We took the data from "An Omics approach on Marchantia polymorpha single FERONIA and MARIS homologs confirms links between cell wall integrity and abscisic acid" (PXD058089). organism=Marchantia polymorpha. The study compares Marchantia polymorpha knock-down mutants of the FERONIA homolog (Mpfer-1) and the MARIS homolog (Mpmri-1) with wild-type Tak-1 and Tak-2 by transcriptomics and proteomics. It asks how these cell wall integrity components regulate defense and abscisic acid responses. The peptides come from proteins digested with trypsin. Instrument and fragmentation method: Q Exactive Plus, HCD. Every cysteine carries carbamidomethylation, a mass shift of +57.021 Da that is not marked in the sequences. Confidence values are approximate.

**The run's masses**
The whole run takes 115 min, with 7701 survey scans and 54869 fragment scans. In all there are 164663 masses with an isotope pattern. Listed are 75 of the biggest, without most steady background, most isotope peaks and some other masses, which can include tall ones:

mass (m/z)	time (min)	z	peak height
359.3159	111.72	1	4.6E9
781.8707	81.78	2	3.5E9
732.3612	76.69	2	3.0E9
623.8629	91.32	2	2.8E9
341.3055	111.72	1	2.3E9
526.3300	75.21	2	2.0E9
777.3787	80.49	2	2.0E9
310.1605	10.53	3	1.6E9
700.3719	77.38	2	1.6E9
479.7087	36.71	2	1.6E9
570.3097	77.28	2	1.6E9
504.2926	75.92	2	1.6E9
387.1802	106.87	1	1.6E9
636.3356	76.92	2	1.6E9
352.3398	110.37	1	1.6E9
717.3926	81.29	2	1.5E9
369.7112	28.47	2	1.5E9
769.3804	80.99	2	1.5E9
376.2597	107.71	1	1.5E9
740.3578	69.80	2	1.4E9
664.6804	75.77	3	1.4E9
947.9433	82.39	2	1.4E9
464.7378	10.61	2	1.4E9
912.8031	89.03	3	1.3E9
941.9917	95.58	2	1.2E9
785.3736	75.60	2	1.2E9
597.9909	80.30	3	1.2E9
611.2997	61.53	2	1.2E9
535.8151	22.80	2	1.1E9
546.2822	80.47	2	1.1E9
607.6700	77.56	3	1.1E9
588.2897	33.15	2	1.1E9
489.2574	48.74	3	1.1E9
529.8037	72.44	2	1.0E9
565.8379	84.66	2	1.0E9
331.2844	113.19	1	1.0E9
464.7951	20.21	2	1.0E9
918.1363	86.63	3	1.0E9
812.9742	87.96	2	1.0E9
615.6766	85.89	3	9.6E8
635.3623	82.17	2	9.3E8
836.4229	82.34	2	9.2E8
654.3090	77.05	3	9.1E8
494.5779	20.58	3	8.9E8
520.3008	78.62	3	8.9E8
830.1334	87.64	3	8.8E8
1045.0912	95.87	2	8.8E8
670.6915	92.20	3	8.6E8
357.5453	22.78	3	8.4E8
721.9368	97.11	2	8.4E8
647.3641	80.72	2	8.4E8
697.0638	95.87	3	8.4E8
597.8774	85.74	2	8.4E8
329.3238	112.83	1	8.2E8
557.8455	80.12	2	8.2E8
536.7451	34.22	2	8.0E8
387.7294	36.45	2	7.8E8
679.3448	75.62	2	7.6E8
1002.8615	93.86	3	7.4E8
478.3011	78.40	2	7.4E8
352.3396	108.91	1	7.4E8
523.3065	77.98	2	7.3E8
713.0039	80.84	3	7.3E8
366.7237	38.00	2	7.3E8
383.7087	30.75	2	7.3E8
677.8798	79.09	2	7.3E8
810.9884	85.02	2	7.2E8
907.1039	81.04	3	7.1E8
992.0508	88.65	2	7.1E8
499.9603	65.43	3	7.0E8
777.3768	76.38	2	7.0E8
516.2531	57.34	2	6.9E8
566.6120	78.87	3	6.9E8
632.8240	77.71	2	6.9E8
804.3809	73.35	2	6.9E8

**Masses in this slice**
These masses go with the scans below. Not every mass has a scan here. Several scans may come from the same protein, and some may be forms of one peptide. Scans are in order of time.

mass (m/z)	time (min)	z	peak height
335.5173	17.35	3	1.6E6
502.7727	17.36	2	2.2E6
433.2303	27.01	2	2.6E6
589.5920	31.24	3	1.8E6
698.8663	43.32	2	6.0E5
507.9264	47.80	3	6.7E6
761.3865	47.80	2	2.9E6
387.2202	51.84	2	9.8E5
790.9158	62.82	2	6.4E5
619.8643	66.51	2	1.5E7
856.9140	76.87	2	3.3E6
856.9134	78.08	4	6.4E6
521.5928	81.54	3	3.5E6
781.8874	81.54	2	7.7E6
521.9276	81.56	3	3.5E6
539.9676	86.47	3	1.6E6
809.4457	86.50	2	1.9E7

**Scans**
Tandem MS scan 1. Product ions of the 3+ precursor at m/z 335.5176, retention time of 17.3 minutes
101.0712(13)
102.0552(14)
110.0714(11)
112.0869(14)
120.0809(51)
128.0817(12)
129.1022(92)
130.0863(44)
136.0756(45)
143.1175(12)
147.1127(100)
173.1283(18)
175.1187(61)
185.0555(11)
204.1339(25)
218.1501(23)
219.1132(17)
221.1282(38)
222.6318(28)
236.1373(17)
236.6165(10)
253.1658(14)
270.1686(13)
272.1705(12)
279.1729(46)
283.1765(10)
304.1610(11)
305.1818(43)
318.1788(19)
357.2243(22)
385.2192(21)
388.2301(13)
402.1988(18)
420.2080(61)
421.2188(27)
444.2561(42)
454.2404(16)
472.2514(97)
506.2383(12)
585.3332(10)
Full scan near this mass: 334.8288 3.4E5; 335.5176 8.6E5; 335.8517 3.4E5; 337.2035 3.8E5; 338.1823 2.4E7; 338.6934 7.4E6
Marked peaks: y1+ at 147.1127 | y2+ at 218.1501 | y3+ at 305.1818 | y4+ at 420.2080 | b3+ at 385.2192 | b4+ at 472.2514 | b5+ at 585.3332 | y1-H2O+ at 129.1022 | y1-NH3+ at 130.0863 | y4-H2O+ at 402.1988 | b2-NH3+ at 253.1658 | b4-H2O+ at 454.2404 | a3+ at 357.2243 | a4+ at 444.2561 | immonium R-NH3 at 112.0869
Proposed sequence: IRDSLDSAK, probability 0.99

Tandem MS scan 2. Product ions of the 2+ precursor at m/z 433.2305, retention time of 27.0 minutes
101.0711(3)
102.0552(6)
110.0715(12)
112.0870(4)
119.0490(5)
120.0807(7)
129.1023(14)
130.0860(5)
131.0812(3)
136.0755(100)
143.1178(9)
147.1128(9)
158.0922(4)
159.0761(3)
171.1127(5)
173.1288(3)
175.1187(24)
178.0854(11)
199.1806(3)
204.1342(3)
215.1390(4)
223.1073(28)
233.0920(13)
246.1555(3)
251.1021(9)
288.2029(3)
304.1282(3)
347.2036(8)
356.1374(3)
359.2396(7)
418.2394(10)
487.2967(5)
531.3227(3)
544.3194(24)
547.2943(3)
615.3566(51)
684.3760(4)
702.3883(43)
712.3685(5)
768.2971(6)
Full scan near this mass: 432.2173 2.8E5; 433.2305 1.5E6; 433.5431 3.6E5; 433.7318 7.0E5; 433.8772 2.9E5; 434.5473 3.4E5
Marked peaks: y1+ at 175.1187 | y2+ at 288.2029 | y3+ at 359.2396 | y4+ at 487.2967 | y5+ at 544.3194 | y6+ at 615.3566 | y7+ at 702.3883 | b2+ at 251.1021 | y1-NH3+ at 158.0922 | y7-H2O+ at 684.3760 | b2-H2O+ at 233.0920 | b3-H2O+ at 304.1282 | a2+ at 223.1073 | SA-CO internal at 131.0812 | SA internal at 159.0761 | immonium Q at 101.0711 | immonium R-NH3 at 112.0870 | immonium Y at 136.0755
Proposed sequence: YSAGQALR, probability 0.99
Probable co-eluting peptide: M[+15.9949]AHPEGELATAR (3+, m/z 433.54): y2+ at 246.1555 | y3+ at 347.2036 | b3+ at 356.1374 | y4+ at 418.2394 | y5+ at 531.3227 | b7+ at 768.2971

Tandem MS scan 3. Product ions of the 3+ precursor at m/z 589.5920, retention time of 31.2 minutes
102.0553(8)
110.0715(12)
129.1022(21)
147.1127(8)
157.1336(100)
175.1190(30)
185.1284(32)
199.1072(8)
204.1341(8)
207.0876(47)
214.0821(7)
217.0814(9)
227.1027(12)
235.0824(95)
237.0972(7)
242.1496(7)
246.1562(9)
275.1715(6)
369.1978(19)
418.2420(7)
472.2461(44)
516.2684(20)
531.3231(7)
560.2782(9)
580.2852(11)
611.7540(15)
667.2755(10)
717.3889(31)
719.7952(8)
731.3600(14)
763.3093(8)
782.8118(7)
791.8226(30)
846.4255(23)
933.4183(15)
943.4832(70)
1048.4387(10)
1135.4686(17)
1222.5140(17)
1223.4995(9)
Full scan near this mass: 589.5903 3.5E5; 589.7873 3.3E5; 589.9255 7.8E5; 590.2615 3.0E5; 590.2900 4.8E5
Marked peaks: y1+ at 175.1190 | y3+ at 369.1978 | y4+ at 516.2684 | y6+ at 731.3600 | y8+ at 933.4183 | y9+ at 1048.4387 | y10+ at 1135.4686 | y11+ at 1222.5140 | y11++ at 611.7540 | y13++ at 719.7952 | y14++ at 763.3093 | y15++ at 791.8226 | b2+ at 185.1284 | b3+ at 242.1496 | y12-H2O++ at 667.2755 | y15-H2O++ at 782.8118 | a2+ at 157.1336 | SE internal at 217.0814 | immonium E at 102.0553 | immonium H at 110.0715
Proposed sequence: ALGSSESSDSDSQFGHR, probability 0.99

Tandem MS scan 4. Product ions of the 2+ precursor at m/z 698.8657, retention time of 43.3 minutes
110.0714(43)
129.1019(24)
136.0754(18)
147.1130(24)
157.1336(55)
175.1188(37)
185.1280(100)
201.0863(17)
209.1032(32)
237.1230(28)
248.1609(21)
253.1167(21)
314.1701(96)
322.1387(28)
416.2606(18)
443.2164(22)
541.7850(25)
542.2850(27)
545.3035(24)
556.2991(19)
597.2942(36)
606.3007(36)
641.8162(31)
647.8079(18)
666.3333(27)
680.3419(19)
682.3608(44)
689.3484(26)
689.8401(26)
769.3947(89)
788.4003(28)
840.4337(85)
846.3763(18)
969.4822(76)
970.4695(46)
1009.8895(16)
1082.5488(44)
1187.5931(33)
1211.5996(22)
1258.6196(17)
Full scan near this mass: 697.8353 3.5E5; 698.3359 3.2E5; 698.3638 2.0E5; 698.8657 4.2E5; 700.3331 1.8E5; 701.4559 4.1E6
Marked peaks: y1+ at 175.1188 | y3+ at 416.2606 | y4+ at 545.3035 | y5+ at 682.3608 | y6+ at 769.3947 | y7+ at 840.4337 | y8+ at 969.4822 | y9+ at 1082.5488 | y9++ at 541.7850 | y10+ at 1211.5996 | y10++ at 606.3007 | y11++ at 641.8162 | b2+ at 185.1280 | b3+ at 314.1701 | b5+ at 556.2991 | y10-H2O++ at 597.2942 | a2+ at 157.1336 | AE internal at 201.0863 | AELE internal at 443.2164 | immonium H at 110.0714 | y9++ iso1 at 542.2850
Proposed sequence: LAELEASHEQLR isolated at M+1, probability 0.99

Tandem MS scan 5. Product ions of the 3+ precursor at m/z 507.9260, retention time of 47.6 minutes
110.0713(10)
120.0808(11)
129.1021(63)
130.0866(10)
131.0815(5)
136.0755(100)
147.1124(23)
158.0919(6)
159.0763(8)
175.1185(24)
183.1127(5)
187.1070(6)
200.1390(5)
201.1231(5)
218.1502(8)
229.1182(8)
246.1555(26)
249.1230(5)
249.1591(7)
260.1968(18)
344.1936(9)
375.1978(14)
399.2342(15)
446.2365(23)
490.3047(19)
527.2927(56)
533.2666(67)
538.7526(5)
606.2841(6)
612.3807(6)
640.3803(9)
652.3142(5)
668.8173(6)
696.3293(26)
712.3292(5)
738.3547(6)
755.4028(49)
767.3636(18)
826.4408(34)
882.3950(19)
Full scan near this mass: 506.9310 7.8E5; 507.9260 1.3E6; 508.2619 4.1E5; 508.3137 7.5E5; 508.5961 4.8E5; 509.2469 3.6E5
Marked peaks: y1+ at 175.1185 | y2+ at 246.1555 | y3+ at 375.1978 | y4+ at 446.2365 | y5+ at 533.2666 | y6+ at 696.3293 | y7+ at 767.3636 | y8+ at 882.3950 | b3+ at 399.2342 | b4+ at 527.2927 | b5+ at 640.3803 | b6+ at 755.4028 | b7+ at 826.4408 | y1-NH3+ at 158.0919 | a5+ at 612.3807 | SA-CO internal at 131.0815 | SA internal at 159.0763 | ID-CO internal at 201.1231 | ID internal at 229.1182 | immonium Y at 136.0755
Proposed sequence: RLEQIDAYSAEAR, probability 0.99

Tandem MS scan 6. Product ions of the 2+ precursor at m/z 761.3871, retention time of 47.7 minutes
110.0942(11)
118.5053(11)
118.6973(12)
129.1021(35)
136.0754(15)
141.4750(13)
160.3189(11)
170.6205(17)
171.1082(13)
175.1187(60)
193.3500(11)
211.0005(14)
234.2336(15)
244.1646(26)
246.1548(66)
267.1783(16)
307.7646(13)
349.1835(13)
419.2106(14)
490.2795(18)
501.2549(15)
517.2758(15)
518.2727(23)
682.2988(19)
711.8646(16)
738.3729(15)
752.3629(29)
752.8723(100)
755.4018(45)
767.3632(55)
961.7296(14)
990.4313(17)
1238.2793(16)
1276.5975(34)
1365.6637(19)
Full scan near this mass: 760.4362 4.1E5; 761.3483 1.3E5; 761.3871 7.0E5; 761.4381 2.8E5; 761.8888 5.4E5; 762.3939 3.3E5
The same neutral mass as scan 5, in a different charge state and at about the same time. Recurring here: scan 5's b6+, y1+, y2+ and y7+.
Marked peaks: y1+ at 175.1187 | y2+ at 246.1548 | y7+ at 767.3632 | y12+ at 1365.6637 | b6+ at 755.4018 | b11+ at 1276.5975 | b6-NH3+ at 738.3729 | precursor-NH3++ at 752.8723 | immonium Y at 136.0754
Proposed sequence: RLEQIDAYSAEAR, probability 0.90

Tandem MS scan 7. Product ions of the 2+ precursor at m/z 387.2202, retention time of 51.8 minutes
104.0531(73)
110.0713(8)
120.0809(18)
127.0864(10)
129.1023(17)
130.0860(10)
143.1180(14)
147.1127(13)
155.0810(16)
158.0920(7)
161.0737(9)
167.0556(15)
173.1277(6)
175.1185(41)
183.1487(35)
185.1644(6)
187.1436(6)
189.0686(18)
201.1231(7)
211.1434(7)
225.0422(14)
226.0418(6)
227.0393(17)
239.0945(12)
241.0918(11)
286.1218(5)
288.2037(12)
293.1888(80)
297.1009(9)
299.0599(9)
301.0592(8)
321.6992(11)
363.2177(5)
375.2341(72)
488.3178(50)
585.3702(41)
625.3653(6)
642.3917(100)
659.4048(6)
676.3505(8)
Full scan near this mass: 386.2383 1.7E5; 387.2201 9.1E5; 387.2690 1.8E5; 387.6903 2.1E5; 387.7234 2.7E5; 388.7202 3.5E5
Marked peaks: y1+ at 175.1185 | y2+ at 288.2037 | y3+ at 375.2341 | y4+ at 488.3178 | y5+ at 585.3702 | y5++ at 293.1888 | y6+ at 642.3917 | y6++ at 321.6992 | b2+ at 189.0686 | b3+ at 286.1218 | y1-NH3+ at 158.0920 | y6-NH3+ at 625.3653 | a2+ at 161.0737 | GP-CO internal at 127.0864 | GP internal at 155.0810 | IS-CO internal at 173.1277 | PI-CO internal at 183.1487 | IS internal at 201.1231 | PI internal at 211.1434 | immonium M at 104.0531
Proposed sequence: MGPISLR, probability 0.99

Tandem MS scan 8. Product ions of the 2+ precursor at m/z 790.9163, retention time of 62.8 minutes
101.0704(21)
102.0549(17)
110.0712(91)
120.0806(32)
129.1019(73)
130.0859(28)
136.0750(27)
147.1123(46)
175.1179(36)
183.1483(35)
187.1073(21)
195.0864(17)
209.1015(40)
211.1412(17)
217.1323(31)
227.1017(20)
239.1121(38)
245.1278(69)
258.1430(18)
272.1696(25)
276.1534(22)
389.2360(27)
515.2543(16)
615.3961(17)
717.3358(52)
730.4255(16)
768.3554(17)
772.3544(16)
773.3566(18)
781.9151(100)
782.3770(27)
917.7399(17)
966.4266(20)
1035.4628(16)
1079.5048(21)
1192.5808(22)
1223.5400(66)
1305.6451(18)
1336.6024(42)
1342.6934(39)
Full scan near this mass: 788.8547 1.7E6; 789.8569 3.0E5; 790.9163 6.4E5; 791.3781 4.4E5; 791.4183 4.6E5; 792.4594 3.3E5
Marked peaks: y1+ at 147.1123 | y2+ at 276.1534 | y3+ at 389.2360 | y5+ at 615.3961 | y6+ at 730.4255 | y11+ at 1342.6934 | b2+ at 239.1121 | b8+ at 966.4266 | b9+ at 1079.5048 | b10+ at 1192.5808 | b11+ at 1305.6451 | y1-H2O+ at 129.1019 | y1-NH3+ at 130.0859 | y2-H2O+ at 258.1430 | precursor-H2O++ at 781.9151 | immonium Q at 101.0704 | immonium E at 102.0549 | immonium H at 110.0712
Proposed sequence: HTNQLQEDILLEK, probability 0.99

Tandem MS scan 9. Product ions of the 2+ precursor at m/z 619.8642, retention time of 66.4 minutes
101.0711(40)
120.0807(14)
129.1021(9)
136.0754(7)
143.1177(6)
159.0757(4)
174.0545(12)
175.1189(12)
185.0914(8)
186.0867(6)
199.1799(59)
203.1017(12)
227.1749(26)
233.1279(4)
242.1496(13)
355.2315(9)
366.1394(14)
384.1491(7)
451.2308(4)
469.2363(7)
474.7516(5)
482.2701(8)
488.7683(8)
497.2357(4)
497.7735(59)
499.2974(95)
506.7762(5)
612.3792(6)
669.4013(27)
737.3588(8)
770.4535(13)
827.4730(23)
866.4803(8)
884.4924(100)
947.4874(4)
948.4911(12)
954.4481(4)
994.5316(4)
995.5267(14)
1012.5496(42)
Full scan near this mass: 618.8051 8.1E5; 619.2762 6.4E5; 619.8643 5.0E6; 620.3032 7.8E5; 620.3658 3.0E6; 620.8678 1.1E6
Marked peaks: y1+ at 175.1189 | y4+ at 499.2974 | y5+ at 612.3792 | y6+ at 669.4013 | y7+ at 770.4535 | y8+ at 827.4730 | y9+ at 884.4924 | y10+ at 1012.5496 | y10++ at 506.7762 | b2+ at 227.1749 | b3+ at 355.2315 | y4-NH3+ at 482.2701 | y9-H2O+ at 866.4803 | y10-H2O+ at 994.5316 | y10-NH3+ at 995.5267 | y10-H2O++ at 497.7735 | a2+ at 199.1799 | GT internal at 159.0757 | QG internal at 186.0867 | LQ internal at 242.1496 | immonium Q at 101.0711
Proposed sequence: ILQGGTGIPNIR, probability 0.99

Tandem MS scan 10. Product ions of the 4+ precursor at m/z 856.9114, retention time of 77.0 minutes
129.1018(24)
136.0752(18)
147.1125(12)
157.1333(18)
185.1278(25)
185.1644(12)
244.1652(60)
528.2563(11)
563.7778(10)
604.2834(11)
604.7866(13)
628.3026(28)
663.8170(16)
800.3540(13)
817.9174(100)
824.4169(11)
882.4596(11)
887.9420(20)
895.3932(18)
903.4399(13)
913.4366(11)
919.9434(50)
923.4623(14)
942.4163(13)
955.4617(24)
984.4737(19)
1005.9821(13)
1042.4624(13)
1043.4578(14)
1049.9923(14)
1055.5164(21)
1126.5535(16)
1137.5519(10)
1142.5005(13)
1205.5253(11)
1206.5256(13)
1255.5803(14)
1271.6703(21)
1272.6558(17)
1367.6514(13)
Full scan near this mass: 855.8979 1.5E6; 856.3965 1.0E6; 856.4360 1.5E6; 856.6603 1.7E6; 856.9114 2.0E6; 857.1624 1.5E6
Marked peaks: y1+ at 147.1125 | y2+ at 244.1652 | y12+ at 1137.5519 | y14+ at 1367.6514 | y17++ at 817.9174 | y19++ at 919.9434 | y20++ at 955.4617 | y21++ at 1005.9821 | b2+ at 185.1278 | b7+ at 800.3540 | b8+ at 913.4366 | b9+ at 984.4737 | b10+ at 1055.5164 | b10++ at 528.2563 | b11+ at 1126.5535 | b11++ at 563.7778 | b12+ at 1255.5803 | b12++ at 628.3026 | b13++ at 663.8170 | b18++ at 895.3932 | y1-H2O+ at 129.1018 | y19-CH4SO++ at 887.9420 | y20-CH4SO++ at 923.4623 | a2+ at 157.1333 | immonium Y at 136.0752
Proposed sequence: LADYEAHLAAAEASTAGM[+15.9949]PAVMVNHGGVGEGSVPK isolated at M+1, probability 0.90

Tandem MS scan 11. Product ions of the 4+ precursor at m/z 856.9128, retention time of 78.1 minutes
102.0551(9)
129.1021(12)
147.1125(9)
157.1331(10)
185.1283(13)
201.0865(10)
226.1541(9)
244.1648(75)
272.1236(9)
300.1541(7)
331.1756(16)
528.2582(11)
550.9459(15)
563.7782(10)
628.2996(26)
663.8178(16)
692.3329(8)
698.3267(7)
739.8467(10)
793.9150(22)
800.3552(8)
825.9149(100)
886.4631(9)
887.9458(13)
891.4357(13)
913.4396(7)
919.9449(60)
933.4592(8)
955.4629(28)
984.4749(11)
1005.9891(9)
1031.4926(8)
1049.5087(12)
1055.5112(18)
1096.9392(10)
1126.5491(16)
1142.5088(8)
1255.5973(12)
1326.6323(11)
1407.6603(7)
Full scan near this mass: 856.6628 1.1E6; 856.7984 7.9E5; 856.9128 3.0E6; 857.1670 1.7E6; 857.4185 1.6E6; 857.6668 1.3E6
Marked peaks: y1+ at 147.1125 | y2+ at 244.1648 | y10+ at 886.4631 | y14++ at 692.3329 | y17++ at 825.9149 | y17+++ at 550.9459 | y18++ at 891.4357 | y19++ at 919.9449 | y20++ at 955.4629 | y21++ at 1005.9891 | y22++ at 1049.5087 | b2+ at 185.1283 | b3+ at 300.1541 | b7+ at 800.3552 | b8+ at 913.4396 | b9+ at 984.4749 | b10+ at 1055.5112 | b10++ at 528.2582 | b11+ at 1126.5491 | b11++ at 563.7782 | b12+ at 1255.5973 | b12++ at 628.2996 | b13+ at 1326.6323 | b13++ at 663.8178 | y1-H2O+ at 129.1021 | y2-H2O+ at 226.1541 | y17-CH4SO++ at 793.9150 | y19-CH4SO++ at 887.9458 | b14-H2O++ at 698.3267 | a2+ at 157.1331 | EA internal at 201.0865 | AAE internal at 272.1236 | immonium E at 102.0551
Proposed sequence: LADYEAHLAAAEASTAGMPAVM[+15.9949]VNHGGVGEGSVPK isolated at M+1, probability 0.90; else LADYEAHLAAAEASTAGMPAVMVNH[+15.9949]GGVGEGSVPK isolated at M+1, probability 0.10
Positional isomers that this scan does not fully resolve.

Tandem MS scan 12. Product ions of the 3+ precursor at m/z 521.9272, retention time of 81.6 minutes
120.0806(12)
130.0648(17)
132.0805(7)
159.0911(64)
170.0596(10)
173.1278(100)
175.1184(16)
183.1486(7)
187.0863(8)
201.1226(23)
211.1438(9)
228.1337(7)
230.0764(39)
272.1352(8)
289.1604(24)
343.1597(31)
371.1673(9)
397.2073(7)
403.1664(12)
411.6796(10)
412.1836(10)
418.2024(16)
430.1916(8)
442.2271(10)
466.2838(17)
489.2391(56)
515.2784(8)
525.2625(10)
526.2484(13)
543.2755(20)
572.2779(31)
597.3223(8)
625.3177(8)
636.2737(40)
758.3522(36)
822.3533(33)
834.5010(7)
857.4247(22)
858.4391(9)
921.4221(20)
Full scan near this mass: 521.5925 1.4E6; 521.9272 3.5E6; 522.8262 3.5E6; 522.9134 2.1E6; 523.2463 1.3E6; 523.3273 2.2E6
Marked peaks: y1+ at 175.1184 | y2+ at 289.1604 | y3+ at 418.2024 | y4+ at 489.2391 | y5+ at 636.2737 | y6+ at 822.3533 | y6++ at 411.6796 | y7+ at 921.4221 | b2+ at 201.1226 | b4+ at 430.1916 | b5+ at 543.2755 | y2-NH3+ at 272.1352 | y5-CH4SO+ at 572.2779 | y6-CH4SO+ at 758.3522 | y6-NH3++ at 403.1664 | y7-CH4SO+ at 857.4247 | b4-H2O+ at 412.1836 | b5-H2O+ at 525.2625 | b5-NH3+ at 526.2484 | b6-NH3+ at 625.3177 | a2+ at 173.1278 | a5+ at 515.2784 | NL internal at 228.1337 | DN internal at 230.0764 | LDN internal at 343.1597 | DNLV internal at 442.2271 | immonium W at 159.0911
Proposed sequence: SLDNLVVWM[+15.9949]AENR isolated at M+1, probability 0.99

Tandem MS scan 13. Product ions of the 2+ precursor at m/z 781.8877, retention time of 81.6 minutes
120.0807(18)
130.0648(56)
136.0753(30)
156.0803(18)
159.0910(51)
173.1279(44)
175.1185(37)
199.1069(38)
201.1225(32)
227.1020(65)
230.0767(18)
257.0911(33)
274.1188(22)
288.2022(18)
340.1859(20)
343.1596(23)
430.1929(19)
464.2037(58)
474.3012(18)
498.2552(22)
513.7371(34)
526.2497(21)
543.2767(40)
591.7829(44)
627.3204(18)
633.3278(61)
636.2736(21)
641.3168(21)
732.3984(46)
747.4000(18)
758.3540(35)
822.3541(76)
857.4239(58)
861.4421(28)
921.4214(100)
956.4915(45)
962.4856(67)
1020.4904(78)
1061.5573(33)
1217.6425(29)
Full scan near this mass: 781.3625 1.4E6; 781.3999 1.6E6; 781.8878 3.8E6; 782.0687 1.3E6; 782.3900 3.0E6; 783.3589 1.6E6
Marked peaks: y1+ at 175.1185 | y5+ at 636.2736 | y6+ at 822.3541 | y7+ at 921.4214 | y8+ at 1020.4904 | b2+ at 201.1225 | b4+ at 430.1929 | b5+ at 543.2767 | y6-CH4SO+ at 758.3540 | y7-CH4SO+ at 857.4239 | y8-CH4SO+ at 956.4915 | b5-NH3+ at 526.2497 | a2+ at 173.1279 | LDN internal at 343.1596 | immonium W at 159.0910
Proposed sequence: SLDNLVVWM[+15.9949]AENR, probability 0.99

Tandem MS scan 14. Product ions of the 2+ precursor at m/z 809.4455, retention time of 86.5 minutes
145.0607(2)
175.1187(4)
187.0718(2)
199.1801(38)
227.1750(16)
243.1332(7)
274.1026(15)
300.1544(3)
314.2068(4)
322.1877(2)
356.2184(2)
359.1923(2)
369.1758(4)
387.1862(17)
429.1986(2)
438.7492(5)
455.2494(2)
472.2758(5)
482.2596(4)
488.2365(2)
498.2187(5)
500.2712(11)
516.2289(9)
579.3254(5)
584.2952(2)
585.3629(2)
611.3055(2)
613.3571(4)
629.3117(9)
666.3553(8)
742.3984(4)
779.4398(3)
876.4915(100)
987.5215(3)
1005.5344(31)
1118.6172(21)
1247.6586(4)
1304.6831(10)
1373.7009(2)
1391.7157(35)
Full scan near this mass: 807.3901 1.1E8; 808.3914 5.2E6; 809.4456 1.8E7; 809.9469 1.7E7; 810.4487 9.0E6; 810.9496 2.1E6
Marked peaks: y1+ at 175.1187 | y2+ at 322.1877 | y5+ at 579.3254 | y6+ at 666.3553 | y7+ at 779.4398 | y8+ at 876.4915 | y8++ at 438.7492 | y9+ at 1005.5344 | y10+ at 1118.6172 | y11+ at 1247.6586 | y12+ at 1304.6831 | y13+ at 1391.7157 | b2+ at 227.1750 | b3+ at 314.2068 | b5+ at 500.2712 | b6+ at 613.3571 | b7+ at 742.3984 | y9-H2O+ at 987.5215 | y13-H2O+ at 1373.7009 | b5-H2O+ at 482.2596 | a2+ at 199.1801 | a5+ at 472.2758 | a6+ at 585.3629 | SG internal at 145.0607 | GE internal at 187.0718 | EL internal at 243.1332 | SGE internal at 274.1026 | GEL internal at 300.1544 | ISGE internal at 387.1862 | GELE internal at 429.1986
Proposed sequence: LISGELEPISGSIFR, probability 0.99

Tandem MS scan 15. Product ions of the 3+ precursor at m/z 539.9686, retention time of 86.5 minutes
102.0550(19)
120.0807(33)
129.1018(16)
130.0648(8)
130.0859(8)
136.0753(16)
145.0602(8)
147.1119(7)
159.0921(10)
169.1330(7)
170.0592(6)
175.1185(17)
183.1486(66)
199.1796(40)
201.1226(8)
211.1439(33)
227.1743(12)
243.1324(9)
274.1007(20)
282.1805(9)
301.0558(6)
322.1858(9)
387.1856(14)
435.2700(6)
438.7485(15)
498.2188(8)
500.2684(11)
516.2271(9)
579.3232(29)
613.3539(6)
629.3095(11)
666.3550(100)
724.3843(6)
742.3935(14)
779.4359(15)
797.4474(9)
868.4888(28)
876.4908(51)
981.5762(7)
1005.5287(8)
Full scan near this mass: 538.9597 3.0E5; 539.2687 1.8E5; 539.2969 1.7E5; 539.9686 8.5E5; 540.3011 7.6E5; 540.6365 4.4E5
Same neutral mass as scan 14, at another charge and at about the same time. Shared peaks include that scan's y1+, y2+, y5+, y6+, y7+, y8+, y8++ and y9+.
Marked peaks: y1+ at 175.1185 | y2+ at 322.1858 | y3+ at 435.2700 | y5+ at 579.3232 | y6+ at 666.3550 | y7+ at 779.4359 | y8+ at 876.4908 | y8++ at 438.7485 | y9+ at 1005.5287 | b2+ at 227.1743 | b5+ at 500.2684 | b6+ at 613.3539 | b7+ at 742.3935 | b7-H2O+ at 724.3843 | a2+ at 199.1796 | SG internal at 145.0602 | PI-CO internal at 183.1486 | IS internal at 201.1226 | PI internal at 211.1439 | EL internal at 243.1324 | SGE internal at 274.1007 | ISGE internal at 387.1856 | immonium E at 102.0550 | immonium F at 120.0807
Proposed sequence: LISGELEPISGSIFR, probability 0.99

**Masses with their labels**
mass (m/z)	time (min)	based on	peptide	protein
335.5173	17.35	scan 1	IRDSLDSAK	Tyrosinase copper-binding domain-containing protein (A0A176W6H1)
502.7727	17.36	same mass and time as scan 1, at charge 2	IRDSLDSAK	Tyrosinase copper-binding domain-containing protein (A0A176W6H1)
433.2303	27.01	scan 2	YSAGQALR	Tyrosinase copper-binding domain-containing protein (A0A176W6H1)
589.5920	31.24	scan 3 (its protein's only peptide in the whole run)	ALGSSESSDSDSQFGHR	non-specific serine/threonine protein kinase (A0A176VMG0) (rests on one peptide)
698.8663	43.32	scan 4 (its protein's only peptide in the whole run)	LAELEASHEQLR isolated at M+1	non-specific serine/threonine protein kinase (A0A176VMG0) (rests on one peptide)
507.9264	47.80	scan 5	RLEQIDAYSAEAR	ABC transporter domain-containing protein (A0A176WB83)
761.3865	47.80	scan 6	RLEQIDAYSAEAR	ABC transporter domain-containing protein (A0A176WB83)
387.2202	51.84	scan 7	MGPISLR	non-specific serine/threonine protein kinase (A0A176WCP7)
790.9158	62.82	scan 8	HTNQLQEDILLEK	Tyrosinase copper-binding domain-containing protein (A0A176W6H1)
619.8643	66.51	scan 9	ILQGGTGIPNIR	non-specific serine/threonine protein kinase (A0A176WCP7)
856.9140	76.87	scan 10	LADYEAHLAAAEASTAGM[+15.9949]PAVMVNHGGVGEGSVPK isolated at M+1	ABC transporter domain-containing protein (A0A176WB83)
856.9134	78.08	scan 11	LADYEAHLAAAEASTAGMPAVM[+15.9949]VNHGGVGEGSVPK isolated at M+1 (site uncertain)	ABC transporter domain-containing protein (A0A176WB83)
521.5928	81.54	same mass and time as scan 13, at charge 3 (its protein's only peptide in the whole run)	SLDNLVVWM[+15.9949]AENR	Uncharacterized protein (A0AAF6ANJ5) (rests on one peptide)
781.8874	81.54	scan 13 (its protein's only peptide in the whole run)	SLDNLVVWM[+15.9949]AENR	Uncharacterized protein (A0AAF6ANJ5) (rests on one peptide)
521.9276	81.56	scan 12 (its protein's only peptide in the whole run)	SLDNLVVWM[+15.9949]AENR isolated at M+1	Uncharacterized protein (A0AAF6ANJ5) (rests on one peptide)
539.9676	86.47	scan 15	LISGELEPISGSIFR	ABC transporter domain-containing protein (A0A176WB83)
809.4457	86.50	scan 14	LISGELEPISGSIFR	ABC transporter domain-containing protein (A0A176WB83)

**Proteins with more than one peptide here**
- Scans 1, 2 and 8: 3 peptides of Tyrosinase copper-binding domain-containing protein (AXG93_2865s1100, A0A176W6H1). These scans cover residues 442-450, 522-534 and 602-609 of its 648 residues.
- Scans 3 and 4: 2 peptides of non-specific serine/threonine protein kinase (AXG93_2116s1370, A0A176VMG0). These scans cover residues 179-190 and 376-392 of its 868 residues.
- Scans 5, 6, 10, 11, 14 and 15: 3 peptides of ABC transporter domain-containing protein (AXG93_4201s1400, A0A176WB83). These scans cover residues 142-176, 334-346 and 577-591 of its 742 residues.
- Scans 7 and 9: 2 peptides of non-specific serine/threonine protein kinase (AXG93_2615s1040, A0A176WCP7). These scans cover residues 58-69 and 546-552 of its 591 residues.